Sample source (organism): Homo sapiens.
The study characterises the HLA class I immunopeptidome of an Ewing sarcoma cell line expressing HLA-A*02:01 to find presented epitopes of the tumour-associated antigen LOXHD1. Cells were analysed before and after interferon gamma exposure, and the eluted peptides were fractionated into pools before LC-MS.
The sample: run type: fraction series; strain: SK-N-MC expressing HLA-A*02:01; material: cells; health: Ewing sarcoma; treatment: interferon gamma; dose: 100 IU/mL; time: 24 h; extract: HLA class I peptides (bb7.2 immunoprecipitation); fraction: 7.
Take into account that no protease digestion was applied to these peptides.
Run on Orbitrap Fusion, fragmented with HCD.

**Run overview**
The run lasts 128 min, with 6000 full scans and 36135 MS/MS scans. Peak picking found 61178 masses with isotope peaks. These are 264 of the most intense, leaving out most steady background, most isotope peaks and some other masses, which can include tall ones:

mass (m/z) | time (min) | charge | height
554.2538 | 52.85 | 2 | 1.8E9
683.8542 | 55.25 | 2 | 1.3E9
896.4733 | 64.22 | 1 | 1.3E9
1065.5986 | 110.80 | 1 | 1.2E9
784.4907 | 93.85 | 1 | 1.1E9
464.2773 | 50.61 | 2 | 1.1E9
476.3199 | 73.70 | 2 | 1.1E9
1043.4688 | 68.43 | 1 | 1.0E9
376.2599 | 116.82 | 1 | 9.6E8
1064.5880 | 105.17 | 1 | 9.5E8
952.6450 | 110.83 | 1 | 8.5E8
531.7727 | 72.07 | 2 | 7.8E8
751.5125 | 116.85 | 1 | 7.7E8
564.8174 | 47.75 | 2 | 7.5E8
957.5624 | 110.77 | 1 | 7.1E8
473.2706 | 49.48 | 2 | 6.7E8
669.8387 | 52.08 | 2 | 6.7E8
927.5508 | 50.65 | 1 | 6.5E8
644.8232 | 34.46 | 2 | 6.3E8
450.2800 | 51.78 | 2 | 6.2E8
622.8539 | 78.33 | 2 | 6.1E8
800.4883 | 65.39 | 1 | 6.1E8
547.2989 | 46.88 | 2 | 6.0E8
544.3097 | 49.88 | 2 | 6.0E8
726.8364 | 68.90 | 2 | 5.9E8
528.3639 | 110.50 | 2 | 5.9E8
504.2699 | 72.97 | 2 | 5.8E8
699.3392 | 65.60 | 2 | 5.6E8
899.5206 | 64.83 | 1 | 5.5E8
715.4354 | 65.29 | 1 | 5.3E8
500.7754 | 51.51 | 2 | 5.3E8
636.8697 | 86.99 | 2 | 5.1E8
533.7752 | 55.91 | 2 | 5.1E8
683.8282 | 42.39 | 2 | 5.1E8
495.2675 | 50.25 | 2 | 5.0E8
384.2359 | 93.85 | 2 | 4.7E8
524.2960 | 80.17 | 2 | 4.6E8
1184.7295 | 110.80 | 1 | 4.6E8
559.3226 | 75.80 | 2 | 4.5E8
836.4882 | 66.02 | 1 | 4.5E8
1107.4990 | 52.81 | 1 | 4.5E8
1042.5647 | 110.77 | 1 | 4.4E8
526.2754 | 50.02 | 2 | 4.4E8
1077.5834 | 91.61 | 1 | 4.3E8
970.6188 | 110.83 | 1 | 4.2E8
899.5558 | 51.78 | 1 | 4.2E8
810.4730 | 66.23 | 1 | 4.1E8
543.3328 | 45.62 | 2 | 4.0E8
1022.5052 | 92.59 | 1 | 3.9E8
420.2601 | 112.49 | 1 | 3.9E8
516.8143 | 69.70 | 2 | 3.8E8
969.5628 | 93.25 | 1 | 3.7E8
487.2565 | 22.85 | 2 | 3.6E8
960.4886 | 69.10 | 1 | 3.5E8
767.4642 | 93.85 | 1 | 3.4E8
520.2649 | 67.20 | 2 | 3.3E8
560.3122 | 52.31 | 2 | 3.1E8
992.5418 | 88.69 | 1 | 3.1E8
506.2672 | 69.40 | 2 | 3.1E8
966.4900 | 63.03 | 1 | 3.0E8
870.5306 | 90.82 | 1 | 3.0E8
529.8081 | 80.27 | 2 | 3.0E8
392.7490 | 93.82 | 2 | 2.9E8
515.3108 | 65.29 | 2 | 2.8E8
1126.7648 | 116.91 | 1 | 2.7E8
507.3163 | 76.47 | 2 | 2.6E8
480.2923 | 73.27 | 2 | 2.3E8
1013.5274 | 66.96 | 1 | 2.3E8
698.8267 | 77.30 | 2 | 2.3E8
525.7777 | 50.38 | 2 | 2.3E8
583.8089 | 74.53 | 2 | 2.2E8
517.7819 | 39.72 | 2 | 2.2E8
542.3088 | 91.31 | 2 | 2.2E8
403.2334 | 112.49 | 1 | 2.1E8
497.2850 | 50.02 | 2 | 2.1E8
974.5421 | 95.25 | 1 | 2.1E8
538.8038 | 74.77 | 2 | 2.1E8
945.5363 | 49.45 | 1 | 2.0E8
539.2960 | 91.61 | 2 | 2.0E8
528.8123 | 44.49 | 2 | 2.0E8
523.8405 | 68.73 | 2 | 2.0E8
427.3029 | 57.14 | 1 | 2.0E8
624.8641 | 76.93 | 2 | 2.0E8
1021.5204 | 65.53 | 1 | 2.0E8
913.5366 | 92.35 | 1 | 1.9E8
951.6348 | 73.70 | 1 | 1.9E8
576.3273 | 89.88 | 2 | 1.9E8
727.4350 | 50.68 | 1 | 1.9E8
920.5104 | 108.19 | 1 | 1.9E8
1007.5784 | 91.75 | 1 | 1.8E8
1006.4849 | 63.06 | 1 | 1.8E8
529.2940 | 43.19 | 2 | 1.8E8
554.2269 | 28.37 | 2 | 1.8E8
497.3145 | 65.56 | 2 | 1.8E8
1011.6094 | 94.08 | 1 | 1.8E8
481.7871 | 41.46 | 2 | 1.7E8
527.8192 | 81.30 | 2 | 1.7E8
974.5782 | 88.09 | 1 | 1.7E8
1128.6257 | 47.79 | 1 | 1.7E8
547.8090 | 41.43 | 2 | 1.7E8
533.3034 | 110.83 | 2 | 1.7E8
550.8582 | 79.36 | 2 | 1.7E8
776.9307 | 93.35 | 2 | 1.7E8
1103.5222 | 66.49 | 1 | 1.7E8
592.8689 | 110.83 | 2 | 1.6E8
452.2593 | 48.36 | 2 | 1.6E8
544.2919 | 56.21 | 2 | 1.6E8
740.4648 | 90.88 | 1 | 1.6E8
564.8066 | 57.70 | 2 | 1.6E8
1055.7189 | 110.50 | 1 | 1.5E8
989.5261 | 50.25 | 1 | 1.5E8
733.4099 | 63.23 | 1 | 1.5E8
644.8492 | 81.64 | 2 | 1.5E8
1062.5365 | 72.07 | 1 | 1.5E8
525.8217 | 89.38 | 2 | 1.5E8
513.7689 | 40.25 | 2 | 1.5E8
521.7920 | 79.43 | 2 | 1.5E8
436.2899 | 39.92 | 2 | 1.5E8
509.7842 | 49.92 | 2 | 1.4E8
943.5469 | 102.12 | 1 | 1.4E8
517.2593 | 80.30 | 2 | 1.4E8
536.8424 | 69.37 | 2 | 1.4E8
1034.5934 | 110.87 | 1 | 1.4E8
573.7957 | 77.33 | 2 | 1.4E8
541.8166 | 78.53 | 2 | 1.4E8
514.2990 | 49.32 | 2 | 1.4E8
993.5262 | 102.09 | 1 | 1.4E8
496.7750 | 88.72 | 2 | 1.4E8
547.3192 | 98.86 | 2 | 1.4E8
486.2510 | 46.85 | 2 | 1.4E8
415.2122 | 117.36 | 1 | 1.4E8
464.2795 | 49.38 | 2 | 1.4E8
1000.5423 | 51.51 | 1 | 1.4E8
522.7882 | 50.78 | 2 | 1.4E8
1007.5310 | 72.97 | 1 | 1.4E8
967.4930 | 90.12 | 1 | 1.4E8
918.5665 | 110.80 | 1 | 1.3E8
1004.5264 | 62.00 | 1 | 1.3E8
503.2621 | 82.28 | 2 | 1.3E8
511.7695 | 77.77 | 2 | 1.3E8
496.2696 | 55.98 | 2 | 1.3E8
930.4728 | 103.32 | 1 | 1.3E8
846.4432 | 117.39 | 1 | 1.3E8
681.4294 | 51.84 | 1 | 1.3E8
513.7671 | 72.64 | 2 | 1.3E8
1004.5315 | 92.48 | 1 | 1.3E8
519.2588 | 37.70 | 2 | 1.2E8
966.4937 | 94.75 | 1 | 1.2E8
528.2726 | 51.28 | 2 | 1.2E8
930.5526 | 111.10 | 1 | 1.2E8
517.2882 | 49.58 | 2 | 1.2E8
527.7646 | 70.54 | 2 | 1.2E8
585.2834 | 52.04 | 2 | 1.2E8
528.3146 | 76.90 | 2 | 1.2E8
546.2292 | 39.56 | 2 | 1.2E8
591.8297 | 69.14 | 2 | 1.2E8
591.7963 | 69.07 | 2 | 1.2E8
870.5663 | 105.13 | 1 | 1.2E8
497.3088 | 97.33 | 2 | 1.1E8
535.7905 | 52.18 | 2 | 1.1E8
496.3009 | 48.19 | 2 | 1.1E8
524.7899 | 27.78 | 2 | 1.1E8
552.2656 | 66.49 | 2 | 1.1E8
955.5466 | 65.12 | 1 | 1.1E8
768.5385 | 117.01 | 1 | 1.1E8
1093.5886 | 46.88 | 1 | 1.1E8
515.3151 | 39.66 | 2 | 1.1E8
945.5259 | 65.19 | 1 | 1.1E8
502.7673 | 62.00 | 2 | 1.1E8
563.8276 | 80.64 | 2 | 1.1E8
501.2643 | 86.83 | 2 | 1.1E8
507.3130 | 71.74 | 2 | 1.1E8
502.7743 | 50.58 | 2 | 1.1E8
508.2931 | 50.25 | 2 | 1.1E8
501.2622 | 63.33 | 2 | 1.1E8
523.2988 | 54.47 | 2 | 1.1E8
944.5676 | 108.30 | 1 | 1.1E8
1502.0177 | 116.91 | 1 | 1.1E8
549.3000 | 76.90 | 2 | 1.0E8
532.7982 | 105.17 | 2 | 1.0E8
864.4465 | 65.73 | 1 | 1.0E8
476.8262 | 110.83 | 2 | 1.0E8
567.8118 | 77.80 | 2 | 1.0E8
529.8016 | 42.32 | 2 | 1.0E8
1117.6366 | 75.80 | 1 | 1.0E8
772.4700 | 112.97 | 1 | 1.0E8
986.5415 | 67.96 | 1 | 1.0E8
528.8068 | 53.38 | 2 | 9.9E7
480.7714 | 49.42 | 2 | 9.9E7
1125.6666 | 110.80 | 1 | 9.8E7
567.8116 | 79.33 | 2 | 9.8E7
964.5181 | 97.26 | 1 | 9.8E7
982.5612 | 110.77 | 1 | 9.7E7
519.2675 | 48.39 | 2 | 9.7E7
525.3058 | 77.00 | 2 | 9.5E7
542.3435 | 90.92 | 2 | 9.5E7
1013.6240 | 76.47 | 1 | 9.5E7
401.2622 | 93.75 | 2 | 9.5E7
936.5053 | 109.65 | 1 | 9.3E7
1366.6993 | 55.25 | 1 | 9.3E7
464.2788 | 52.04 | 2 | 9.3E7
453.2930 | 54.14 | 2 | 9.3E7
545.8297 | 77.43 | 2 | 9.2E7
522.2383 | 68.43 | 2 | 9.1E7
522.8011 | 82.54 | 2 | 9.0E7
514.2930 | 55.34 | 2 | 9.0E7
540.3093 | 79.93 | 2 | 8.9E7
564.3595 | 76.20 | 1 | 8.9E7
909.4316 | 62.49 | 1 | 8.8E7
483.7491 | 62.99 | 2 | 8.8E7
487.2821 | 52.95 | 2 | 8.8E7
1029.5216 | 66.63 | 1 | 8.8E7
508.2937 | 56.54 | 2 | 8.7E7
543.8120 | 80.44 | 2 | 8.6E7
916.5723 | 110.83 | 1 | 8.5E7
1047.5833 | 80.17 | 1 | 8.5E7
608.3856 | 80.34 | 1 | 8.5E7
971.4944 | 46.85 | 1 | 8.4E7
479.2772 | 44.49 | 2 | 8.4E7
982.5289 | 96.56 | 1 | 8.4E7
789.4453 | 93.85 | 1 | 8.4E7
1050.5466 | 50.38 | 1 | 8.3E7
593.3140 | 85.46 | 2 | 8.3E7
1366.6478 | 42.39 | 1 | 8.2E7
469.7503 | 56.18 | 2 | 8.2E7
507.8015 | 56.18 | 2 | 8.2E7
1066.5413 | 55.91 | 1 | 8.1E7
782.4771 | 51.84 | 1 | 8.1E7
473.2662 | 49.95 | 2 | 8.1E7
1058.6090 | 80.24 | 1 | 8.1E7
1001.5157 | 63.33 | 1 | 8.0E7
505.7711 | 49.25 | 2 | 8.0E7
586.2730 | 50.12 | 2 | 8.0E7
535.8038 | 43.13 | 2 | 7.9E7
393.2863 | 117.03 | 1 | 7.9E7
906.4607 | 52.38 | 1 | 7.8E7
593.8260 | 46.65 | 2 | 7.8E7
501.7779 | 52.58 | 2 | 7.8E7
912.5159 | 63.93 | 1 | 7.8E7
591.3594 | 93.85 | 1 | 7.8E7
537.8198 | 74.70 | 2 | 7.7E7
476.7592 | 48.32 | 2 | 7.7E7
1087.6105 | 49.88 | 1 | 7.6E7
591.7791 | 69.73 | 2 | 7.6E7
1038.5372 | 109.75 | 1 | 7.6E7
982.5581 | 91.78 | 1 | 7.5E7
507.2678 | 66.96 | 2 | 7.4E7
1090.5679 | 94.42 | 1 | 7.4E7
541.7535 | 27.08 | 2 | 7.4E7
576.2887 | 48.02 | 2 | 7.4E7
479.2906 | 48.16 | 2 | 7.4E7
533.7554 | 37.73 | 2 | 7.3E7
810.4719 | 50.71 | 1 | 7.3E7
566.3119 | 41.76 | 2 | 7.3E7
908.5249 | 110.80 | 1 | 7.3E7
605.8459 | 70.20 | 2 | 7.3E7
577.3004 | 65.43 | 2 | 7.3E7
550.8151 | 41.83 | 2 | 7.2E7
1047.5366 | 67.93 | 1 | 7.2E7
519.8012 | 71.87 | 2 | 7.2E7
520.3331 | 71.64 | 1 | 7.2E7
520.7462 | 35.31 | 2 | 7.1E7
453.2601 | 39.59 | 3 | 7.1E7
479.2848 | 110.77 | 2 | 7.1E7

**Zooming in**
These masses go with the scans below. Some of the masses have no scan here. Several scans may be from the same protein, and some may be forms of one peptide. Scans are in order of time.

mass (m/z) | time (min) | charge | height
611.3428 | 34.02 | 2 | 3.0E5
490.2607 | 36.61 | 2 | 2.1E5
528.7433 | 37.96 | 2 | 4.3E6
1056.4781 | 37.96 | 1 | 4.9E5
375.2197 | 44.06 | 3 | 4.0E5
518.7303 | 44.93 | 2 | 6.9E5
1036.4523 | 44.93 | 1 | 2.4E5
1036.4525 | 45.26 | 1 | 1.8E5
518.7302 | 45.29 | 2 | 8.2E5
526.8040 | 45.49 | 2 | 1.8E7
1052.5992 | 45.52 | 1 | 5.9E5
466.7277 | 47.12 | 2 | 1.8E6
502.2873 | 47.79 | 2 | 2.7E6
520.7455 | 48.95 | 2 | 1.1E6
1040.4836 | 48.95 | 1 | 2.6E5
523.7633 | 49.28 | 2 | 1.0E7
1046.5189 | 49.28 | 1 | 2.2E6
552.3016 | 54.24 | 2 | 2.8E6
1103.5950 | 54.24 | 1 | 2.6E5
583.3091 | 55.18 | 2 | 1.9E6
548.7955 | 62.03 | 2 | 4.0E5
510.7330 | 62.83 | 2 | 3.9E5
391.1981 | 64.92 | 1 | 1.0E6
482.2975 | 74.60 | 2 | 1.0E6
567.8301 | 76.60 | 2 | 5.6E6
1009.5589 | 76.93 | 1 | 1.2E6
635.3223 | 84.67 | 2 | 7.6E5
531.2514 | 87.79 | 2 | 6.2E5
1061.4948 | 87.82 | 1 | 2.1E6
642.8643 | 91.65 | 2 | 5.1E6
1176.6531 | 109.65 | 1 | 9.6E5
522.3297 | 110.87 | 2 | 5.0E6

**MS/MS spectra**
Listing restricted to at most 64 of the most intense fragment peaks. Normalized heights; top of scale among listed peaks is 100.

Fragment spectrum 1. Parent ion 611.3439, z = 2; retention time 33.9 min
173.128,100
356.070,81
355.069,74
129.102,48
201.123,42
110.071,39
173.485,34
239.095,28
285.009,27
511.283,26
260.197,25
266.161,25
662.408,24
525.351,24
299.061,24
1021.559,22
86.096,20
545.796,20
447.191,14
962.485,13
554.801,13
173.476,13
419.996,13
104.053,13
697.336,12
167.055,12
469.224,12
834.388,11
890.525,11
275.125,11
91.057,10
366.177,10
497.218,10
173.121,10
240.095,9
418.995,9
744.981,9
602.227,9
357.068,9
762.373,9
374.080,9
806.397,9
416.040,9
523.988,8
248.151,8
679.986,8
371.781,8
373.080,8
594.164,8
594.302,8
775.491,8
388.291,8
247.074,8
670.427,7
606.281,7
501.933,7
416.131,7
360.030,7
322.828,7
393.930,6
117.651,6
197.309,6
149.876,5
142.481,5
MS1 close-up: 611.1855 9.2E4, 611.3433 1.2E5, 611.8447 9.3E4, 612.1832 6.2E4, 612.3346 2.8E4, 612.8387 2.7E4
Labelled peaks: 86.096 [imm(L/I)], 104.053 [imm(M)], 110.071 [imm(H)], 173.128 [a(2)+], 201.123 [b(2)+], 260.197 [y(2)+], 366.177 [internal DIH], 388.291 [y(3)+], 447.191 [b(4)+], 497.218 [internal MDIH], 511.283 [y(8)++], 525.351 [y(4)+], 545.796 [b(9)++], 662.408 [y(5)+], 697.336 [b(6)+], 775.491 [y(6)+], 806.397 [a(7)+], 834.388 [b(7)+], 890.525 [y(7)+], 962.485 [b(8)+], 1021.559 [y(8)+]
Proposed peptide: SLMDIHHKKL - very strong
From: GPALPP motifs-containing protein 1 (GPALPP1, Q8IXQ4)

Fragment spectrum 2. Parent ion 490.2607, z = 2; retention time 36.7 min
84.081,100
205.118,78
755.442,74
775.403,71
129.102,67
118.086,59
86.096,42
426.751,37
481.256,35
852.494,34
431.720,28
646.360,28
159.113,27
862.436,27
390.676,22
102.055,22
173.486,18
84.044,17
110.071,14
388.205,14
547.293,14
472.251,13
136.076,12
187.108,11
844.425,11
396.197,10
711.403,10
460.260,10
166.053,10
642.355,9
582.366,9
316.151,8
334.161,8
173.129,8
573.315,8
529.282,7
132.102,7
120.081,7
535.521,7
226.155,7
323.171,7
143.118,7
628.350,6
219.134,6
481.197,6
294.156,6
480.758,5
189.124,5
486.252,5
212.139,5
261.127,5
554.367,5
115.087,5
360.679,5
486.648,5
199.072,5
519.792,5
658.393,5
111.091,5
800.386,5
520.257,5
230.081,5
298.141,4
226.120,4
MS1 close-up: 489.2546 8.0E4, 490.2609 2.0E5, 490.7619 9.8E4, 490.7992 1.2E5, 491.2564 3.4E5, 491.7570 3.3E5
Labelled peaks: 84.044 [imm(E-H2O)], 84.081 [imm(K-NH3)], 86.096 [imm(L/I)], 102.055 [imm(E)], 118.086 [y(1)+], 187.108 [y(2)-H2O+], 205.118 [y(2)+], 212.139 [b(2)-CH4SO+], 261.127 [internal M[Oxidation]L], 316.151 [y(3)-H2O+], 334.161 [y(3)+], 388.205 [b(7)++], 431.720 [b(8)++], 460.260 [b(4)+], 481.256 [prec-H2O++], 520.257 [y(5)+], 529.282 [b(5)-H2O+], 547.293 [b(5)+], 582.366 [b(6)-CH4SO+], 628.350 [b(6)-H2O+], 646.360 [b(6)+], 711.403 [b(7)-CH4SO+], 775.403 [b(7)+], 844.425 [b(8)-H2O+], 862.436 [b(8)+]
Proposed peptide: KM[Oxidation]LASVESV - strong; else MVKTSVESV - very weak
More than one peptide fits the precursor and some of the fragments.
From: E3 ubiquitin-protein ligase TRIM35 (TRIM35, Q9UPQ4)

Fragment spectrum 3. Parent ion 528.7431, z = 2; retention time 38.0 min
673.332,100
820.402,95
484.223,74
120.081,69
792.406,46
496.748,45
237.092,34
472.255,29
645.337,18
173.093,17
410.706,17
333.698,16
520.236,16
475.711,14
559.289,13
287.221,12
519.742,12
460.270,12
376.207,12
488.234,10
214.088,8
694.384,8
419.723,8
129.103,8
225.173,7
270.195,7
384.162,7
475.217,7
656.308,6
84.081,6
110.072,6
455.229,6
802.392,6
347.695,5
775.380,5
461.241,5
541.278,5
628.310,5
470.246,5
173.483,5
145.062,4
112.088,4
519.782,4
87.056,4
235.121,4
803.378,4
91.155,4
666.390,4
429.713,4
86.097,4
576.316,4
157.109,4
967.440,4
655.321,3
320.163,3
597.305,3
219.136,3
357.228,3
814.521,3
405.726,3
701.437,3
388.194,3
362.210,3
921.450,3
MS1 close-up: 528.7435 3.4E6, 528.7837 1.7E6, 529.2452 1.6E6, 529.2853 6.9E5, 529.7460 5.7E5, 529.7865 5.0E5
Labelled peaks: 86.097 [imm(L/I)], 87.056 [imm(N)], 112.088 [imm(R-NH3)], 120.081 [imm(F)], 173.093 [y(2)-CH4SO+], 237.092 [y(2)+], 270.195 [b(2)+], 320.163 [y(3)-CH4SO+], 357.228 [b(3)+], 384.162 [y(3)+], 410.706 [b(7)++], 455.229 [b(4)-NH3+], 472.255 [b(4)+], 475.217 [b(8)-H2O++], 475.711 [b(8)-NH3++], 484.223 [b(8)++], 496.748 [prec-CH4SO++], 519.742 [prec-H2O++], 520.236 [prec-NH3++], 541.278 [b(5)-H2O+], 559.289 [b(5)+], 645.337 [a(6)+], 655.321 [b(6)-H2O+], 656.308 [b(6)-NH3+], 673.332 [b(6)+], 792.406 [a(7)+], 802.392 [b(7)-H2O+], 803.378 [b(7)-NH3+], 820.402 [b(7)+], 967.440 [b(8)+]
Proposed peptide: RLSDSNFM[Oxidation]A - very strong
From: Synapsin-1 (SYN1, P17600)

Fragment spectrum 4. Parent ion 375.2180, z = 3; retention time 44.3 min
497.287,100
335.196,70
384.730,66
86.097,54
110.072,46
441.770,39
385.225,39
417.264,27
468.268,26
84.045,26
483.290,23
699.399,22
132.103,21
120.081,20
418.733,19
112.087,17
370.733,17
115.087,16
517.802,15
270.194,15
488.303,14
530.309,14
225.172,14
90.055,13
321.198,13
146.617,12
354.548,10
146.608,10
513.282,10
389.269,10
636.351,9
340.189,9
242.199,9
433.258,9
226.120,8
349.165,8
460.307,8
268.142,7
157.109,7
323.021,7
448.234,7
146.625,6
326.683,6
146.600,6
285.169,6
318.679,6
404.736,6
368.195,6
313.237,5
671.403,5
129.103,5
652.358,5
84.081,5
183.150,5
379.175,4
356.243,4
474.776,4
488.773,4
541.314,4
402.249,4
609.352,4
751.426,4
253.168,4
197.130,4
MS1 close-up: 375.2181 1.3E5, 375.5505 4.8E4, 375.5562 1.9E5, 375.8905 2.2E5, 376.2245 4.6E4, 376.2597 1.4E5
Labelled peaks: 86.097 [imm(L/I)], 90.055 [y(1)+], 110.072 [imm(H)], 112.087 [imm(R-NH3)], 120.081 [imm(F)], 242.199 [a(2)+], 253.168 [b(2)-NH3+], 270.194 [b(2)+], 318.679 [y(6)++], 349.165 [internal PNH], 389.269 [a(3)+], 417.264 [b(3)+], 418.733 [b(7)++], 448.234 [internal PNHV], 460.307 [a(4)+], 468.268 [b(8)++], 488.303 [b(4)+], 517.802 [b(9)++], 636.351 [y(6)+], 671.403 [a(6)+], 699.399 [b(6)+]
Proposed peptide: RIFAPNHVVA - very strong
From: Large ribosomal subunit protein eL20 (RPL18A, Q02543)

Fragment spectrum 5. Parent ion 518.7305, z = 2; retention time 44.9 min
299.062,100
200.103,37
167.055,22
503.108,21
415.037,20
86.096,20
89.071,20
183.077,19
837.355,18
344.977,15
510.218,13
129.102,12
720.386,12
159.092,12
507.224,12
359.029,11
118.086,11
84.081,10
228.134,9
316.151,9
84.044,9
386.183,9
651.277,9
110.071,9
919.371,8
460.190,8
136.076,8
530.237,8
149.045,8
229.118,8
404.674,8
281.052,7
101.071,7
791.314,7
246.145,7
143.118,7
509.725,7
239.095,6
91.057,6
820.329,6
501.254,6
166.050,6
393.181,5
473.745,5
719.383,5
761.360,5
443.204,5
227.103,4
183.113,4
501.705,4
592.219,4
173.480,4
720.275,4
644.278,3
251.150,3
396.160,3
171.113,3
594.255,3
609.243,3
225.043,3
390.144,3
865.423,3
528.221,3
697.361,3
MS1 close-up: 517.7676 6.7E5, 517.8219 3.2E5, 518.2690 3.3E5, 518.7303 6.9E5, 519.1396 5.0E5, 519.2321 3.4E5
Labelled peaks: 84.044 [imm(Q-NH3)], 101.071 [imm(Q)], 118.086 [y(1)+], 159.092 [imm(W)], 183.077 [b(2)-NH3+], 200.103 [b(2)+], 228.134 [y(2)-H2O+], 229.118 [y(2)-NH3+], 246.145 [y(2)+], 386.183 [b(3)+], 390.144 [internal NM[Oxidation]Q], 393.181 [y(3)+], 443.204 [b(4)+], 507.224 [y(4)+], 509.725 [prec-H2O++], 510.218 [prec-NH3++], 530.237 [b(5)+], 594.255 [y(5)+], 644.278 [b(6)+], 651.277 [y(6)+], 791.314 [b(7)+], 820.329 [y(7)-NH3+], 837.355 [y(7)+], 919.371 [b(8)+]
Proposed peptide: AQWGSNM[Oxidation]QV - very strong
From: Microtubule-associated protein 1B (MAP1B, P46821)

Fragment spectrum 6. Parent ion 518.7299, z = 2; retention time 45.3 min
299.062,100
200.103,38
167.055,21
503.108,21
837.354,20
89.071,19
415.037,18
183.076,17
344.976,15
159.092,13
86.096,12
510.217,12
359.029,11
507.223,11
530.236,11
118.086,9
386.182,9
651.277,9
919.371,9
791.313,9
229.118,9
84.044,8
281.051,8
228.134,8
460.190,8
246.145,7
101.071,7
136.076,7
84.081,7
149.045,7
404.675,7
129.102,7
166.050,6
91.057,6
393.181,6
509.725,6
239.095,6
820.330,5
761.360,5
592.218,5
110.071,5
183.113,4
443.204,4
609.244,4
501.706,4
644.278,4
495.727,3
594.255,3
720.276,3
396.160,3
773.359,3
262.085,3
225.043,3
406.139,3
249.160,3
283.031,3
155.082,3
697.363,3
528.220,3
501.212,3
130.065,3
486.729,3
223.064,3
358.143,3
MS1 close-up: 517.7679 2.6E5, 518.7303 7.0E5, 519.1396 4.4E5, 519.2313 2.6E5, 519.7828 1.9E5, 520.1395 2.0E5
Same precursor as scan 5 and at about the same time. Recurring here: that scan's b(8)+, y(1)+, y(2)+, y(3)+, y(4)+, y(5)+, y(6)+ and y(7)+.
Labelled peaks: 84.044 [imm(Q-NH3)], 101.071 [imm(Q)], 118.086 [y(1)+], 159.092 [imm(W)], 183.076 [b(2)-NH3+], 200.103 [b(2)+], 228.134 [y(2)-H2O+], 229.118 [y(2)-NH3+], 246.145 [y(2)+], 386.182 [b(3)+], 393.181 [y(3)+], 406.139 [internal GSNM[Oxidation]], 443.204 [b(4)+], 486.729 [prec-CH4SO++], 507.223 [y(4)+], 509.725 [prec-H2O++], 510.217 [prec-NH3++], 530.236 [b(5)+], 594.255 [y(5)+], 644.278 [b(6)+], 651.277 [y(6)+], 773.359 [y(7)-CH4SO+], 791.313 [b(7)+], 820.330 [y(7)-NH3+], 837.354 [y(7)+], 919.371 [b(8)+]
Proposed peptide: AQWGSNM[Oxidation]QV - very strong
From: Microtubule-associated protein 1B (MAP1B, P46821)

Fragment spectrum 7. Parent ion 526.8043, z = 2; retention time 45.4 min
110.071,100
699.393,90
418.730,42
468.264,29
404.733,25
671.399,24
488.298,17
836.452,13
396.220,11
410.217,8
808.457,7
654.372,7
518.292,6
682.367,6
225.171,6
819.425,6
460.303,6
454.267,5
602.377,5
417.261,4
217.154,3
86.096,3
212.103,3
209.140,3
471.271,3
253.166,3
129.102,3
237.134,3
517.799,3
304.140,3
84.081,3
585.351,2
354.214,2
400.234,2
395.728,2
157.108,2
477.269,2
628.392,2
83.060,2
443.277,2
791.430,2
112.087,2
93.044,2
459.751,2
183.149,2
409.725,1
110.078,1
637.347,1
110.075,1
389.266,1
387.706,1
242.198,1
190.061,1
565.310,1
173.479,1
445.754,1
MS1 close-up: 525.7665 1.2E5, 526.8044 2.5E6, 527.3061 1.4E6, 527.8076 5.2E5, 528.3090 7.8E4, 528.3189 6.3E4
Relative to scan 4, the neutral mass is about 71.04 Da lighter. Shared peaks include that scan's b(3)+, b(4)+, b(6)+ and b(7)++. Shifted by that mass: that scan's y(6)+ to 565.310 (y(5)+ here).
Labelled peaks: 86.096 [imm(L/I)], 110.071 [imm(H)], 112.087 [imm(R-NH3)], 209.140 [internal HV-CO], 212.103 [internal PN], 217.154 [y(2)+], 237.134 [internal HV], 242.198 [a(2)+], 253.166 [b(2)-NH3+], 354.214 [y(3)+], 389.266 [a(3)+], 400.234 [b(3)-NH3+], 409.725 [b(7)-H2O++], 410.217 [b(7)-NH3++], 417.261 [b(3)+], 418.730 [b(7)++], 459.751 [b(8)-NH3++], 460.303 [a(4)+], 471.271 [b(4)-NH3+], 488.298 [b(4)+], 517.799 [prec-H2O++], 518.292 [prec-NH3++], 565.310 [y(5)+], 585.351 [b(5)+], 671.399 [a(6)+], 682.367 [b(6)-NH3+], 699.393 [b(6)+], 808.457 [a(7)+], 819.425 [b(7)-NH3+], 836.452 [b(7)+]
Proposed peptide: RIFAPNHVV - very strong
From: Large ribosomal subunit protein eL20 (RPL18A, Q02543)

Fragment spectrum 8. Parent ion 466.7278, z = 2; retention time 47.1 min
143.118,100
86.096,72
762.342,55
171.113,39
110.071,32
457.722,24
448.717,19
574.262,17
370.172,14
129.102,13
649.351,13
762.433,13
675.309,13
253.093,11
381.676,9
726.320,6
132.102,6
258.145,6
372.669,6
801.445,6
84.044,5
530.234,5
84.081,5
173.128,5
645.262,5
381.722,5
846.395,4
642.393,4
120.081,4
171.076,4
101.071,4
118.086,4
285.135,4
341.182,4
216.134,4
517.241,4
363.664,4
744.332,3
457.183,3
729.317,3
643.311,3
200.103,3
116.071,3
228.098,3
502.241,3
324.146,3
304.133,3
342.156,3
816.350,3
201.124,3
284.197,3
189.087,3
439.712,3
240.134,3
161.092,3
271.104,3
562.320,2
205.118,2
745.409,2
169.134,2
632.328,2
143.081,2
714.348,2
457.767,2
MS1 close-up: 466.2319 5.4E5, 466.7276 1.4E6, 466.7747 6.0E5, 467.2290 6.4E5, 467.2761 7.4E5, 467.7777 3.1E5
Labelled peaks: 86.096 [imm(L/I)], 110.071 [imm(H)], 118.086 [y(1)+], 120.081 [imm(F)], 143.118 [a(2)+], 161.092 [internal ST-CO], 171.076 [internal ST-H2O], 171.113 [b(2)+], 173.128 [internal LS-CO], 189.087 [internal ST], 201.124 [internal LS], 240.134 [b(3)-H2O+], 253.093 [internal HD], 258.145 [b(3)+], 285.135 [internal FH], 341.182 [b(4)-H2O+], 342.156 [internal GFH], 370.172 [y(3)+], 372.669 [y(7)-H2O++], 381.676 [y(7)++], 457.183 [internal GFHD], 457.722 [prec-H2O++], 517.241 [y(4)+], 574.262 [y(5)+], 675.309 [y(6)+], 744.332 [y(7)-H2O+], 762.342 [y(7)+]
Proposed peptide: GLSTGFHDV - very strong
From: Proton-coupled zinc antiporter SLC30A5 (SLC30A5, Q8TAD4)

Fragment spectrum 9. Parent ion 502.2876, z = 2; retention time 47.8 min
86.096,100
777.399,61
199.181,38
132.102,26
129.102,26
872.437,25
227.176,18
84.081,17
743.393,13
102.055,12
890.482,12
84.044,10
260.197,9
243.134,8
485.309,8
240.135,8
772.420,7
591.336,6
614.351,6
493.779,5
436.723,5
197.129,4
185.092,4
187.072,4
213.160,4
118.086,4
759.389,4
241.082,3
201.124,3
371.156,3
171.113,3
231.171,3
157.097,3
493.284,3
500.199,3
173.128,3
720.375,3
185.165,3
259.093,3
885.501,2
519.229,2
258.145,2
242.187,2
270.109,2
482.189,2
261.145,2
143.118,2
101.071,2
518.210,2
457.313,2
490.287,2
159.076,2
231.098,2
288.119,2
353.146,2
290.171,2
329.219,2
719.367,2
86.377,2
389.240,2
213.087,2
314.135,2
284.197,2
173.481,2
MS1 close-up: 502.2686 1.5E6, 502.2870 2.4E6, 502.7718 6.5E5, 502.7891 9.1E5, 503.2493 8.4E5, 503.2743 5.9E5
Labelled peaks: 84.044 [imm(E-H2O)], 84.081 [imm(K-NH3)], 86.096 [imm(L/I)], 102.055 [imm(E)], 132.102 [y(1)+], 143.118 [internal LG-CO], 159.076 [internal GE-CO], 171.113 [internal LG], 187.072 [internal GE], 199.181 [a(2)+], 213.087 [internal ET-H2O], 227.176 [b(2)+], 231.098 [internal ET], 240.135 [internal EK-H2O], 258.145 [internal EK], 260.197 [y(2)+], 270.109 [internal GET-H2O], 284.197 [b(3)+], 288.119 [internal GET], 389.240 [y(3)+], 490.287 [y(4)+], 493.284 [prec-H2O++], 493.779 [prec-NH3++], 591.336 [y(5)+], 720.375 [y(6)+], 759.389 [y(7)-H2O+], 777.399 [y(7)+], 890.482 [y(8)+]
Proposed peptide: LLGETTEKI - very strong
From: Terminal uridylyltransferase 4 (TUT4, Q5TAX3)
Likely interfering peptide: KLSGVEEEL, charge 2, m/z 502.27; its peaks: 242.187 [b(2)+], 261.145 [y(2)+], 329.219 [b(3)+], 485.309 [b(5)+], 519.229 [y(4)+], 614.351 [b(6)+], 743.393 [b(7)+], 872.437 [b(8)+]

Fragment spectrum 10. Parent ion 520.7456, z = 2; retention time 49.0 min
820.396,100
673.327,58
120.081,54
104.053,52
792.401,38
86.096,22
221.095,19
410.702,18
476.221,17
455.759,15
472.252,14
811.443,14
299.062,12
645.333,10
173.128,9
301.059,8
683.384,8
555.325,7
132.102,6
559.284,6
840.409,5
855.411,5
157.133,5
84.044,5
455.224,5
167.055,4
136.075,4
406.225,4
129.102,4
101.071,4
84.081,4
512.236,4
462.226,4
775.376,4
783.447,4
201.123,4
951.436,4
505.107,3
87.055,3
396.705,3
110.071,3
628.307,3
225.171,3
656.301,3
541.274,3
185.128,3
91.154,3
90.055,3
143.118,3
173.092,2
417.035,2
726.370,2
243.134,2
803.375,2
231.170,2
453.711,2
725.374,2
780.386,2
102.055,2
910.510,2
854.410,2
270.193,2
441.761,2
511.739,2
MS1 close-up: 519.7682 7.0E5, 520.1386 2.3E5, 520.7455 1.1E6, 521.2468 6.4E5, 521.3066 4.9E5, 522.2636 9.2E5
Against scan 3, this peptide measures about 16.00 Da lighter. Shared peaks include scan 3's b(2)+, b(4)+, b(5)+, b(6)+, b(7)+ and b(7)++. Moved by the same mass, divided by the ion's charge: that scan's b(8)+ to 951.436, b(8)++ to 476.221, y(2)+ to 221.095.
Labelled peaks: 86.096 [imm(L/I)], 87.055 [imm(N)], 90.055 [y(1)+], 104.053 [imm(M)], 120.081 [imm(F)], 173.128 [internal LS-CO], 201.123 [internal LS], 221.095 [y(2)+], 270.193 [b(2)+], 410.702 [b(7)++], 455.224 [b(4)-NH3+], 472.252 [b(4)+], 476.221 [b(8)++], 511.739 [prec-H2O++], 512.236 [prec-NH3++], 541.274 [b(5)-H2O+], 559.284 [b(5)+], 645.333 [a(6)+], 656.301 [b(6)-NH3+], 673.327 [b(6)+], 792.401 [a(7)+], 803.375 [b(7)-NH3+], 820.396 [b(7)+], 951.436 [b(8)+]
Proposed peptide: RLSDSNFMA - very strong
From: Synapsin-1 (SYN1, P17600)

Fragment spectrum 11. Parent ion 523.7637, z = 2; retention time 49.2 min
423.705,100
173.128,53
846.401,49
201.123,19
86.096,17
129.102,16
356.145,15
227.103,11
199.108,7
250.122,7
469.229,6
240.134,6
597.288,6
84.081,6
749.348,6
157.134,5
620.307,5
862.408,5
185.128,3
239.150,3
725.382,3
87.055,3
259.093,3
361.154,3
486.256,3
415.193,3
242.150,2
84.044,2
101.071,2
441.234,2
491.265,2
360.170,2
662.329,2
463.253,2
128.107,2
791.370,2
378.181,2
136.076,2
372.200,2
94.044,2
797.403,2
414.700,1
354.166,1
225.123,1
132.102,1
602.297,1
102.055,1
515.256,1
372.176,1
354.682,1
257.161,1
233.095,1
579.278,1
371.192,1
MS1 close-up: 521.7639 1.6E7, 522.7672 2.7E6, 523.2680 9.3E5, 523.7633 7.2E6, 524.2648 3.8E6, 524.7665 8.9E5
Labelled peaks: 84.044 [imm(E-H2O)], 84.081 [imm(K-NH3)], 86.096 [imm(L/I)], 101.071 [imm(Q)], 102.055 [imm(E)], 173.128 [a(2)+], 199.108 [internal PE-CO], 201.123 [b(2)+], 227.103 [internal PE], 233.095 [y(2)-NH3+], 242.150 [internal LQ], 250.122 [y(2)+], 257.161 [internal QK], 259.093 [internal EE], 354.166 [internal EEL-H2O], 356.145 [internal PEE], 360.170 [y(3)-H2O+], 361.154 [y(3)-NH3+], 371.192 [internal ELQ], 372.176 [internal EEL], 378.181 [y(3)+], 414.700 [y(7)-H2O++], 415.193 [y(7)-NH3++], 423.705 [y(7)++], 463.253 [b(8)++], 469.229 [internal LPEE], 491.265 [y(4)+], 597.288 [internal PEELQ], 602.297 [y(5)-H2O+], 620.307 [y(5)+], 725.382 [internal PEELQK], 749.348 [y(6)+], 797.403 [b(7)+], 846.401 [y(7)+]
Proposed peptide: SLPEELQKC - very strong
From: Hsp90 co-chaperone Cdc37 (CDC37, Q16543)

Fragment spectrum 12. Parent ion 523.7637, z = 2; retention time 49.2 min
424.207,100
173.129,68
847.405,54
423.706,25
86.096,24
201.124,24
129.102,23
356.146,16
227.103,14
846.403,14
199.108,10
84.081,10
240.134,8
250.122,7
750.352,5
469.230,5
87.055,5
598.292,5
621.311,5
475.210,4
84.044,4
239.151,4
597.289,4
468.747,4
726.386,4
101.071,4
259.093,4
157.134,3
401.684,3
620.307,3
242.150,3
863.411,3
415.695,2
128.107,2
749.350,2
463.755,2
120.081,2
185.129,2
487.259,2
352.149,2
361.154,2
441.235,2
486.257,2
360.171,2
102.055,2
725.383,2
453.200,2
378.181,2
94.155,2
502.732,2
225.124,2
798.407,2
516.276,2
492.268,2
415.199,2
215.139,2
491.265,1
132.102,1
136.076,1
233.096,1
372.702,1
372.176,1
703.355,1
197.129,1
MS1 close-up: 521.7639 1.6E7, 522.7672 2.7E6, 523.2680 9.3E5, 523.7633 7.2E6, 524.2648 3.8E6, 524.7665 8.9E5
Same precursor as scan 11 and at about the same time. Shared peaks include scan 11's b(2)+, y(2)+, y(3)+, y(4)+, y(5)+, y(6)+, y(7)+ and y(7)++.
Labelled peaks: 84.044 [imm(E-H2O)], 84.081 [imm(K-NH3)], 86.096 [imm(L/I)], 101.071 [imm(Q)], 102.055 [imm(E)], 173.129 [a(2)+], 201.124 [b(2)+], 233.096 [y(2)-NH3+], 250.122 [y(2)+], 356.146 [internal PEE], 360.171 [y(3)-H2O+], 361.154 [y(3)-NH3+], 372.176 [internal EEL], 378.181 [y(3)+], 423.706 [y(7)++], 469.230 [internal LPEE], 491.265 [y(4)+], 597.289 [internal PEELQ], 620.307 [y(5)+], 725.383 [internal PEELQK], 749.350 [y(6)+], 846.403 [y(7)+]
Proposed peptide: SLPEELQKC - very strong
From: Hsp90 co-chaperone Cdc37 (CDC37, Q16543)

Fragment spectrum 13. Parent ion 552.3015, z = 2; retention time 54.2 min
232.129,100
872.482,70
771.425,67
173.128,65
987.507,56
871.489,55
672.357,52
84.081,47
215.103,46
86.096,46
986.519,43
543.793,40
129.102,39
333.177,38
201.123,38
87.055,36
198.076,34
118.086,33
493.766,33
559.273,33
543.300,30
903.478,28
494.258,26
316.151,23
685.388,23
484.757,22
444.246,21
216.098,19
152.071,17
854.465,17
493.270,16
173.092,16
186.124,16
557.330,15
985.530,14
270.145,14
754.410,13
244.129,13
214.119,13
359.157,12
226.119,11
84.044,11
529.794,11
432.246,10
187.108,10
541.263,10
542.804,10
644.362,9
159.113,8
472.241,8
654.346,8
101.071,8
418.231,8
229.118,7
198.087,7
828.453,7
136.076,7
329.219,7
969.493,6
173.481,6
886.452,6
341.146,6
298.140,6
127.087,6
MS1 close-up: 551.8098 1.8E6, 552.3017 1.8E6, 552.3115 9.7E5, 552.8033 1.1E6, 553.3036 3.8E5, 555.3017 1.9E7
Labelled peaks: 84.081 [imm(K-NH3)], 86.096 [imm(L/I)], 87.055 [imm(N)], 118.086 [y(1)+], 173.128 [a(2)+], 198.087 [internal TN-H2O], 201.123 [b(2)+], 214.119 [y(2)-H2O+], 215.103 [y(2)-NH3+], 216.098 [internal TN], 229.118 [internal LD], 232.129 [y(2)+], 244.129 [internal DK], 298.140 [b(3)-H2O+], 316.151 [b(3)+], 333.177 [y(3)+], 359.157 [internal DKD], 432.246 [y(4)+], 444.246 [b(4)+], 472.241 [internal LDKD], 484.757 [b(9)-H2O++], 493.766 [b(9)++], 541.263 [b(5)-H2O+], 543.300 [prec-H2O++], 543.793 [prec-NH3++], 559.273 [b(5)+], 644.362 [a(6)+], 654.346 [b(6)-H2O+], 672.357 [b(6)+], 771.425 [b(7)+], 854.465 [b(8)-H2O+], 886.452 [y(8)-NH3+], 903.478 [y(8)+], 969.493 [b(9)-NH3+], 986.519 [b(9)+]
Proposed peptide: SLDKDIVTNV - very strong
From: Dihydropyrimidine dehydrogenase [NADP(+)] (DPYD, Q12882)

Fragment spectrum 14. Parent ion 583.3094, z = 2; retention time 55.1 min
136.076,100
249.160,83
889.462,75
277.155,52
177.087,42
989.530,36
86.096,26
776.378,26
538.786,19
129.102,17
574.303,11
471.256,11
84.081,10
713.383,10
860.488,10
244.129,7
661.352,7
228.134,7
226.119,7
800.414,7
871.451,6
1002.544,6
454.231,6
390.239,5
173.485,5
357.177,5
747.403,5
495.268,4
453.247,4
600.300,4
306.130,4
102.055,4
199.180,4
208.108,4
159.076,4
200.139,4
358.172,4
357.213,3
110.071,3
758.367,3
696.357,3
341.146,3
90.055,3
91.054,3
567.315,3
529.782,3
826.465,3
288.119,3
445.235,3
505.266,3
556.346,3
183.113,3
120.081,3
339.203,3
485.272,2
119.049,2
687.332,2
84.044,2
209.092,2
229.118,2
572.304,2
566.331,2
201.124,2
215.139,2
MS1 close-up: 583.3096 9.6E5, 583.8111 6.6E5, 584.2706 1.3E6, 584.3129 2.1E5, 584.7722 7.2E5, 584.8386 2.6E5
Labelled peaks: 84.044 [imm(E-H2O)], 84.081 [imm(K-NH3)], 86.096 [imm(L/I)], 90.055 [y(1)+], 102.055 [imm(E)], 136.076 [imm(Y)], 159.076 [y(2)-H2O+], 177.087 [y(2)+], 200.139 [internal NL-CO], 201.124 [internal ID-CO], 228.134 [internal NL], 229.118 [internal ID], 244.129 [internal DK], 249.160 [a(2)+], 277.155 [b(2)+], 288.119 [y(3)-H2O+], 306.130 [y(3)+], 357.177 [internal NLE], 357.213 [internal IDK], 358.172 [internal DKN], 390.239 [b(3)+], 445.235 [y(8)++], 471.256 [internal IDKN], 485.272 [internal KNLE], 495.268 [b(8)++], 505.266 [b(4)+], 529.782 [b(9)-H2O++], 538.786 [b(9)++], 574.303 [prec-H2O++], 661.352 [y(6)+], 747.403 [b(6)+], 758.367 [y(7)-H2O+], 776.378 [y(7)+], 860.488 [b(7)+], 871.451 [y(8)-H2O+], 889.462 [y(8)+], 989.530 [b(8)+], 1002.544 [y(9)+]
Proposed peptide: YLIDKNLESA - very strong
From: Nck-associated protein 1 (NCKAP1, Q9Y2A7)

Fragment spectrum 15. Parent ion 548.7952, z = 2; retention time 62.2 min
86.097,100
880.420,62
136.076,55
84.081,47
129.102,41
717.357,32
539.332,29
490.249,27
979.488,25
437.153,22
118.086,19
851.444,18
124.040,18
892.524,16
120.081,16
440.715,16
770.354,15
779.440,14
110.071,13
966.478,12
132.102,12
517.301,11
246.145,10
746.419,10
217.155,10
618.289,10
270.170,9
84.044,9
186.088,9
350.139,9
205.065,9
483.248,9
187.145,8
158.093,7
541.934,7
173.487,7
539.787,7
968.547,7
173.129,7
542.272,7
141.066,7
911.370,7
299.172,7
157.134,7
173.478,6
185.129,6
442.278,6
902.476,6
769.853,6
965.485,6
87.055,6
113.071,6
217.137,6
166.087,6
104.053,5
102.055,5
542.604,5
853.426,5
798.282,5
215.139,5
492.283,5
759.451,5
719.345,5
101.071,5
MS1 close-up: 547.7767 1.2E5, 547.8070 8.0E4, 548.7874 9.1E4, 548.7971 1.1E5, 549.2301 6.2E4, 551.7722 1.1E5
Labelled peaks: 86.097 [imm(L/I)], 87.055 [imm(N)], 104.053 [imm(M)], 132.102 [y(1)+], 136.076 [imm(Y)], 141.066 [b(2)-CH4SO+], 205.065 [b(2)+], 246.145 [y(2)+], 483.248 [b(8)++], 539.787 [prec-H2O++], 779.440 [y(6)+], 851.444 [b(7)+], 892.524 [y(7)+], 965.485 [b(8)+]
Proposed peptide: GM[Oxidation]LTRLYNI - very strong
From: Nck-associated protein 1 (NCKAP1, Q9Y2A7)

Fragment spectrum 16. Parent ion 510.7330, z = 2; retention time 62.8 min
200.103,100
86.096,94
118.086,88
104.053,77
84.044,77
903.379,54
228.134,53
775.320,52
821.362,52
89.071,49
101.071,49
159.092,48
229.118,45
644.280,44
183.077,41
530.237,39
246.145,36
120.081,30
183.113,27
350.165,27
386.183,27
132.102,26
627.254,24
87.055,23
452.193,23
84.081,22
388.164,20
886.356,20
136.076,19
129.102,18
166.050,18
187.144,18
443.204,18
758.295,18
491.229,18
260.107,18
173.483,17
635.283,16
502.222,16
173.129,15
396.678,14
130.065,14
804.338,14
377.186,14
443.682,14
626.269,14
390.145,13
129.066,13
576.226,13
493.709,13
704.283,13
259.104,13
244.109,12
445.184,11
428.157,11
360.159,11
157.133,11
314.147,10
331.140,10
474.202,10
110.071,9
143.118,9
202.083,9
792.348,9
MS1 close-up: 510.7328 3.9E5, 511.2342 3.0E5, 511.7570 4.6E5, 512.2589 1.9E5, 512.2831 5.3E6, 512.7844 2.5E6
Relative to scan 6, this peptide measures about 15.99 Da lighter. The peaks in common include scan 6's b(2)+, b(3)+, b(4)+, b(5)+, b(6)+, y(1)+ and y(2)+. Shifted by that mass: scan 6's b(7)+ to 775.320, b(8)+ to 903.379, y(3)+ to 377.186, y(4)+ to 491.229, y(6)+ to 635.283.
Labelled peaks: 84.044 [imm(Q-NH3)], 87.055 [imm(N)], 101.071 [imm(Q)], 104.053 [imm(M)], 118.086 [y(1)+], 159.092 [imm(W)], 183.077 [b(2)-NH3+], 200.103 [b(2)+], 202.083 [internal SN], 228.134 [y(2)-H2O+], 229.118 [y(2)-NH3+], 244.109 [internal WG], 246.145 [y(2)+], 259.104 [internal GSN], 260.107 [internal MQ], 331.140 [internal WGS], 360.159 [y(3)-NH3+], 377.186 [y(3)+], 386.183 [b(3)+], 390.145 [internal GSNM], 443.204 [b(4)+], 445.184 [internal WGSN], 474.202 [y(4)-NH3+], 491.229 [y(4)+], 502.222 [prec-NH3++], 530.237 [b(5)+], 626.269 [b(6)-H2O+], 627.254 [b(6)-NH3+], 635.283 [y(6)+], 644.280 [b(6)+], 758.295 [b(7)-NH3+], 775.320 [b(7)+], 804.338 [y(7)-NH3+], 821.362 [y(7)+], 886.356 [b(8)-NH3+], 903.379 [b(8)+]
Proposed peptide: AQWGSNMQV - very strong
From: Microtubule-associated protein 1B (MAP1B, P46821)

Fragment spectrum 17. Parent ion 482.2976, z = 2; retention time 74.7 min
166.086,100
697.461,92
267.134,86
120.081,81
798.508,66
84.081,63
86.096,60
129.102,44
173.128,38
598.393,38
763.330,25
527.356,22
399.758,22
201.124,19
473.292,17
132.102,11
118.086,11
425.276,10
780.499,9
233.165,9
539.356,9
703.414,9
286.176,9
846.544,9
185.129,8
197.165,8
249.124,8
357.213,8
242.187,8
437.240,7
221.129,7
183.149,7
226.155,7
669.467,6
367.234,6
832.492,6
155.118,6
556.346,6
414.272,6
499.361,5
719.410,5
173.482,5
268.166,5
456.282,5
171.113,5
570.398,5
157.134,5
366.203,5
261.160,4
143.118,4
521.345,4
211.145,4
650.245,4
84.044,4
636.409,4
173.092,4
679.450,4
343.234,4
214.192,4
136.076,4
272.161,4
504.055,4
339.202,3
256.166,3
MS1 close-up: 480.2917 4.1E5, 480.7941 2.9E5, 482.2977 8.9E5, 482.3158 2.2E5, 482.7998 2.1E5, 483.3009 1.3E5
Labelled peaks: 84.081 [imm(K-NH3)], 86.096 [imm(L/I)], 120.081 [imm(F)], 143.118 [internal AV-CO], 157.134 [internal AL-CO], 166.086 [y(1)+], 171.113 [internal AV], 173.092 [internal TA], 173.128 [internal VT-CO], 185.129 [internal AL], 201.124 [internal VT], 214.192 [a(2)+], 242.187 [b(2)+], 249.124 [y(2)-H2O+], 256.166 [internal ALA], 267.134 [y(2)+], 268.166 [internal LTA-H2O], 272.161 [internal AVT], 286.176 [internal LTA], 343.234 [b(3)+], 357.213 [internal TALA], 366.203 [y(3)+], 399.758 [b(8)++], 414.272 [b(4)+], 437.240 [y(4)+], 473.292 [prec-H2O++], 499.361 [a(5)+], 527.356 [b(5)+], 570.398 [a(6)+], 598.393 [b(6)+], 669.467 [a(7)+], 679.450 [b(7)-H2O+], 697.461 [b(7)+], 780.499 [b(8)-H2O+], 798.508 [b(8)+]
Proposed peptide: KLTALAVTF - very strong
From: NADH-ubiquinone oxidoreductase chain 5 (MT-ND5, P03915)
Likely interfering peptide: KLPLSPPLV, charge 2, m/z 482.32; its peaks: 118.086 [y(1)+], 425.276 [y(4)+], 539.356 [b(5)+], 636.409 [b(6)+], 846.544 [b(8)+]

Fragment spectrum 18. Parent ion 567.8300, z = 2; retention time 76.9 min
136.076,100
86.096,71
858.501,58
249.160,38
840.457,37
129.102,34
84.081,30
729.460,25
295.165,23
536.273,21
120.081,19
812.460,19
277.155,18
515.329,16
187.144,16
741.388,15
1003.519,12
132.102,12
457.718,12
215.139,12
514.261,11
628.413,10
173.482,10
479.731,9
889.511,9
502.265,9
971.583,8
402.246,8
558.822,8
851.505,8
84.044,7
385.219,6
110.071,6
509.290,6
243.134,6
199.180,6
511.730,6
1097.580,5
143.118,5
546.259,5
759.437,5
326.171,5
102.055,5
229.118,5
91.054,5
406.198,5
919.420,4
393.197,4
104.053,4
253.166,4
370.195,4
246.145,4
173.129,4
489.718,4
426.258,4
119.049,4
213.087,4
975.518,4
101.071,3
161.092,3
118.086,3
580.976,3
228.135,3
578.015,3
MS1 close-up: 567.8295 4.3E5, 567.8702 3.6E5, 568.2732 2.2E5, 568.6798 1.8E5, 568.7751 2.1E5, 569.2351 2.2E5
Labelled peaks: 84.044 [imm(E-H2O)], 86.096 [imm(L/I)], 101.071 [imm(Q)], 102.055 [imm(E)], 118.086 [y(1)+], 136.076 [imm(Y)], 187.144 [internal TL-CO], 215.139 [internal TL], 228.135 [y(2)-H2O+], 229.118 [y(2)-NH3+], 243.134 [internal LE], 246.145 [y(2)+], 249.160 [a(2)+], 277.155 [b(2)+], 385.219 [y(3)-NH3+], 402.246 [y(3)+], 406.198 [b(3)+], 509.290 [b(8)++], 515.329 [y(4)+], 558.822 [prec-H2O++], 628.413 [y(5)+], 729.460 [y(6)+], 858.501 [y(7)+], 889.511 [b(7)+], 971.583 [y(8)+]
Proposed peptide: YLETLLRQV - very strong
From: Nck-associated protein 1 (NCKAP1, Q9Y2A7)

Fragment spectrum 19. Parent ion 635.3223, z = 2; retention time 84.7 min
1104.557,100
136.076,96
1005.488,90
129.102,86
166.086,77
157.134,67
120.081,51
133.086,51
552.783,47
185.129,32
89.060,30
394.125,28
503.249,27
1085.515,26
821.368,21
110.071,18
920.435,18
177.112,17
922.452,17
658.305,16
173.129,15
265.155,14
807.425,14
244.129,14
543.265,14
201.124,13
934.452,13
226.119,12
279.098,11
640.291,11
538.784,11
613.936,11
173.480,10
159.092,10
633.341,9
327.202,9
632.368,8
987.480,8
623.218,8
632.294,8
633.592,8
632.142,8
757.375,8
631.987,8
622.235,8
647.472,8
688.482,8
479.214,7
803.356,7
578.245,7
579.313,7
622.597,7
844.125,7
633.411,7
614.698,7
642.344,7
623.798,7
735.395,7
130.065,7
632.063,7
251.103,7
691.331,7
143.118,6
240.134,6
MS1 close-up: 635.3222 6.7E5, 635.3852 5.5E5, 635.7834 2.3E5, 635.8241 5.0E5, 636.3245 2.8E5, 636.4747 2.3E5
Labelled peaks: 120.081 [imm(F)], 136.076 [imm(Y)], 157.134 [a(2)+], 166.086 [y(1)+], 185.129 [b(2)+], 244.129 [internal DK], 251.103 [internal YD-CO], 265.155 [y(2)+], 279.098 [internal YD], 394.125 [internal YDD], 503.249 [b(9)++], 543.265 [y(9)++], 552.783 [b(10)++], 578.245 [b(5)+], 579.313 [y(5)+], 691.331 [b(6)+], 807.425 [y(7)+], 922.452 [y(8)+], 934.452 [b(8)+], 987.480 [b(9)-H2O+], 1005.488 [b(9)+], 1085.515 [y(9)+], 1104.557 [b(10)+]
Proposed peptide: ALYDDIDKAVF - very strong
From: Tigger transposable element-derived protein 6 (TIGD6, Q17RP2)

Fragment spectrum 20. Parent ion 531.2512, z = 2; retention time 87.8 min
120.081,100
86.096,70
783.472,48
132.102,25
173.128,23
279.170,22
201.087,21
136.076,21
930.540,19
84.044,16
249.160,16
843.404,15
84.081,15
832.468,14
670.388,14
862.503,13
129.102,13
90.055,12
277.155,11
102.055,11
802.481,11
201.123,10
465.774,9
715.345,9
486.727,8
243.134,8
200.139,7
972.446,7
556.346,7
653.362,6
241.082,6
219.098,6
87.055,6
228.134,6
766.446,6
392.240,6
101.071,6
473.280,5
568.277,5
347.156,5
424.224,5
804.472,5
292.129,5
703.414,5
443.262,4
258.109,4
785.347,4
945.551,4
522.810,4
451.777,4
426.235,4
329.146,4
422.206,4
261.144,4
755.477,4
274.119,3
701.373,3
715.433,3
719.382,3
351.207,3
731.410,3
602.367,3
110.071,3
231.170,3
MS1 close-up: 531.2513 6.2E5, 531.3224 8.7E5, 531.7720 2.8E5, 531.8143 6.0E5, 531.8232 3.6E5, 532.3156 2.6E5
Labelled peaks: 84.044 [imm(E-H2O)], 86.096 [imm(L/I)], 90.055 [y(1)+], 101.071 [imm(Q)], 102.055 [imm(E)], 120.081 [imm(F)], 136.076 [imm(Y)], 201.087 [y(2)-H2O+], 219.098 [y(2)+], 249.160 [a(2)+], 258.109 [internal QE], 274.119 [internal FSG-H2O], 277.155 [b(2)+], 292.129 [internal FSG], 329.146 [y(3)-H2O+], 347.156 [y(3)+], 424.224 [b(3)+], 568.277 [b(5)+], 715.345 [b(6)+], 785.347 [y(7)+], 843.404 [b(7)+], 972.446 [b(8)+]
Proposed peptide: YLFSGFQEA - very strong
From: LIM domain-containing protein ajuba (AJUBA, Q96IF1)
Likely interfering peptide: SLFNKLVEL, charge 2, m/z 531.81; its peaks: 132.102 [y(1)+], 201.123 [b(2)+], 261.144 [y(2)+], 703.414 [b(6)+], 715.433 [y(6)+], 802.481 [b(7)+], 862.503 [y(7)+]

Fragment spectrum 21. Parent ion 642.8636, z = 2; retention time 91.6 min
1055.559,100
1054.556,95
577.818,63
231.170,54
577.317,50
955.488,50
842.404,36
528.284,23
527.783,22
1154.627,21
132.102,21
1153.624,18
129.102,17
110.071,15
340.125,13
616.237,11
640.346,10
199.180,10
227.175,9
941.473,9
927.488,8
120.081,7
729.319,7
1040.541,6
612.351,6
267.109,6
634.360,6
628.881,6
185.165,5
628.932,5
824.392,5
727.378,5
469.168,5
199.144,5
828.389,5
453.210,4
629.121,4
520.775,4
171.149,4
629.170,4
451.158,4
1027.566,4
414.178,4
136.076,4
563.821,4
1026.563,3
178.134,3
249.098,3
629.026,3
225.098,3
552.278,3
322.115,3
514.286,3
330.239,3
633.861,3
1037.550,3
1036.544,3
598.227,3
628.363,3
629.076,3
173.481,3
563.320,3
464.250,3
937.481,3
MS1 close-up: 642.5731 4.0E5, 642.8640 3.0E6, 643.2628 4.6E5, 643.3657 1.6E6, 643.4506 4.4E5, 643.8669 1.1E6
Labelled peaks: 110.071 [imm(H)], 120.081 [imm(F)], 132.102 [y(1)+], 171.149 [internal VV-CO], 199.144 [internal VV], 199.180 [a(2)+], 225.098 [internal HS], 227.175 [b(2)+], 231.170 [y(2)+], 249.098 [internal EH-H2O], 267.109 [internal EH], 322.115 [internal HSD-H2O], 330.239 [y(3)+], 340.125 [internal HSD], 414.178 [internal FEH], 453.210 [internal HSDI], 469.168 [internal EHSD], 520.775 [y(9)-H2O++], 527.783 [b(9)++], 528.284 [b(9)++ 13C], 577.317 [b(10)++], 577.818 [b(10)++ 13C], 612.351 [a(5)+], 633.861 [prec-H2O++], 640.346 [b(5)+], 727.378 [b(6)+], 824.392 [b(7)-H2O+], 842.404 [b(7)+], 927.488 [a(8)+], 937.481 [b(8)-H2O+], 955.488 [b(8)+], 1026.563 [a(9)+], 1027.566 [a(9)+ 13C], 1036.544 [b(9)-H2O+], 1037.550 [b(9)-H2O+ 13C], 1040.541 [y(9)-H2O+], 1054.556 [b(9)+], 1055.559 [b(9)+ 13C], 1153.624 [b(10)+], 1154.627 [b(10)+ 13C]
Proposed peptide: LLFEHSDIVVI - very strong
From: Proton-coupled zinc antiporter SLC30A5 (SLC30A5, Q8TAD4)

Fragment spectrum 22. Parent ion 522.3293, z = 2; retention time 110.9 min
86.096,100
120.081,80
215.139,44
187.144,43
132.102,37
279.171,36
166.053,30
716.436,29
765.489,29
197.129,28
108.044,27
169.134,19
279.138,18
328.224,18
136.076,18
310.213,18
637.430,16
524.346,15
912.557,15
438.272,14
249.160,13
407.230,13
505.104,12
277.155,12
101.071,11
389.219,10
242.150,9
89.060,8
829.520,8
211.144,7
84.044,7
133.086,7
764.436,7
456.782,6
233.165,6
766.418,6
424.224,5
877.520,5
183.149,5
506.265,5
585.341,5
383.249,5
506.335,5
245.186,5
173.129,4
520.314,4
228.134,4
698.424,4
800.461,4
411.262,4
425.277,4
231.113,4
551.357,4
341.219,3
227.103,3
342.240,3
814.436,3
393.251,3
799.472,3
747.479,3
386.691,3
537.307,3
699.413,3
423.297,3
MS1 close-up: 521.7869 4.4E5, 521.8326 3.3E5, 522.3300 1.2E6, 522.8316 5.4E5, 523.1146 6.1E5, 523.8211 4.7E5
Labelled peaks: 84.044 [imm(Q-NH3)], 86.096 [imm(L/I)], 101.071 [imm(Q)], 120.081 [imm(F)], 132.102 [y(1)+], 183.149 [internal LP-CO], 187.144 [a(2)+], 197.129 [b(2)-H2O+], 211.144 [internal LP], 215.139 [b(2)+], 242.150 [internal IQ], 279.171 [y(2)+], 310.213 [b(3)-H2O+], 328.224 [b(3)+], 341.219 [internal VIQ], 389.219 [y(3)-H2O+], 407.230 [y(3)+], 423.297 [internal LLPV], 425.277 [b(4)+], 438.272 [internal PVIQ], 506.335 [b(5)-H2O+], 520.314 [y(4)+], 524.346 [b(5)+], 585.341 [internal PVIQF], 637.430 [b(6)+], 699.413 [y(6)-NH3+], 716.436 [y(6)+], 747.479 [b(7)-H2O+], 765.489 [b(7)+], 829.520 [y(7)+], 912.557 [b(8)+]
Proposed peptide: TLLPVIQFL - very strong
From: Periodic tryptophan protein 2 homolog (PWP2, Q15269)
Likely interfering peptide: YLFLGGILM[Oxidation], charge 2, m/z 521.79; its peaks: 166.053 [y(1)+], 277.155 [b(2)+], 279.138 [y(2)+], 424.224 [b(3)+], 506.265 [y(5)+], 537.307 [b(4)+], 764.436 [b(7)+], 766.418 [y(7)+], 877.520 [b(8)+]

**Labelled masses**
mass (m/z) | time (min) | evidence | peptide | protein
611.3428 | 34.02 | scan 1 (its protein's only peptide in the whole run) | SLMDIHHKKL | GPALPP1 (rests on one peptide)
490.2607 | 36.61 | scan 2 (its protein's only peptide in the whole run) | KM[Oxidation]LASVESV | TRIM35 (rests on one peptide)
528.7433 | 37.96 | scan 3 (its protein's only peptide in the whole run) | RLSDSNFM[Oxidation]A | SYN1 (rests on one peptide)
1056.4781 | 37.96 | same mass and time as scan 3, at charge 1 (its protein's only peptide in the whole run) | RLSDSNFM[Oxidation]A | SYN1 (rests on one peptide)
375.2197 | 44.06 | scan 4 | RIFAPNHVVA | RPL18A
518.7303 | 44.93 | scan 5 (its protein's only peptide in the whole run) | AQWGSNM[Oxidation]QV | MAP1B (rests on one peptide)
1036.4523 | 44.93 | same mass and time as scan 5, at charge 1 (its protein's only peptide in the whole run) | AQWGSNM[Oxidation]QV | MAP1B (rests on one peptide)
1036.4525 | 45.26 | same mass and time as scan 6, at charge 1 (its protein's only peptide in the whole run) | AQWGSNM[Oxidation]QV | MAP1B (rests on one peptide)
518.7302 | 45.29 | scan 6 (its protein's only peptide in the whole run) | AQWGSNM[Oxidation]QV | MAP1B (rests on one peptide)
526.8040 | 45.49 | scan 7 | RIFAPNHVV | RPL18A
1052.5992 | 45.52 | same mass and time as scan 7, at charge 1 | RIFAPNHVV | RPL18A
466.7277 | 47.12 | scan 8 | GLSTGFHDV | SLC30A5
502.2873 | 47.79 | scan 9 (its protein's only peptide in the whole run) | LLGETTEKI | TUT4 (rests on one peptide)
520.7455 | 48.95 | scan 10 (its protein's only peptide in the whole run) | RLSDSNFMA | SYN1 (rests on one peptide)
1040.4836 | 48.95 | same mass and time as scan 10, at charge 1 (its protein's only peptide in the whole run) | RLSDSNFMA | SYN1 (rests on one peptide)
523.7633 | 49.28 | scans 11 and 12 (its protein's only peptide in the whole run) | SLPEELQKC | CDC37 (rests on one peptide)
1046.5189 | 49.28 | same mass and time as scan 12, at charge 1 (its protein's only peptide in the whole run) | SLPEELQKC | CDC37 (rests on one peptide)
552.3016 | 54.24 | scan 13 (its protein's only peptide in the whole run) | SLDKDIVTNV | DPYD (rests on one peptide)
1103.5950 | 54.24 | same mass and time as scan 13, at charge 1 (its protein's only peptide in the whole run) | SLDKDIVTNV | DPYD (rests on one peptide)
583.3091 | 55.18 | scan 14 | YLIDKNLESA | NCKAP1
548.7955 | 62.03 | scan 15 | GM[Oxidation]LTRLYNI | NCKAP1
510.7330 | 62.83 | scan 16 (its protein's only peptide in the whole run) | AQWGSNMQV | MAP1B (rests on one peptide)
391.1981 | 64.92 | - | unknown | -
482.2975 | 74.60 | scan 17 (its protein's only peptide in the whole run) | KLTALAVTF | MT-ND5 (rests on one peptide)
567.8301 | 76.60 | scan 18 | YLETLLRQV | NCKAP1
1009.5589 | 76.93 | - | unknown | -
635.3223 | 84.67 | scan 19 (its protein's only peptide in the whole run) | ALYDDIDKAVF | TIGD6 (rests on one peptide)
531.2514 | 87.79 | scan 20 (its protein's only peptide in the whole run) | YLFSGFQEA | AJUBA (rests on one peptide)
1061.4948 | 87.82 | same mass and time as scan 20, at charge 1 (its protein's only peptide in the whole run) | YLFSGFQEA | AJUBA (rests on one peptide)
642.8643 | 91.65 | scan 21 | LLFEHSDIVVI | SLC30A5
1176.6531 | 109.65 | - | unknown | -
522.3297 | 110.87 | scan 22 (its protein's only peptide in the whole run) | TLLPVIQFL | PWP2 (rests on one peptide)

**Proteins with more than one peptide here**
- Scans 4 and 7: 2 peptides of Large ribosomal subunit protein eL20 (RPL18A, Q02543). These scans cover residues 31-40 of its 176 residues.
- Scans 8 and 21: 2 peptides of Proton-coupled zinc antiporter SLC30A5 (SLC30A5, Q8TAD4). These scans cover residues 123-133 and 737-745 of its 765 residues.
- Scans 14, 15 and 18: 3 peptides of Nck-associated protein 1 (NCKAP1, Q9Y2A7). These scans cover residues 26-34, 47-56 and 792-800 of its 1128 residues.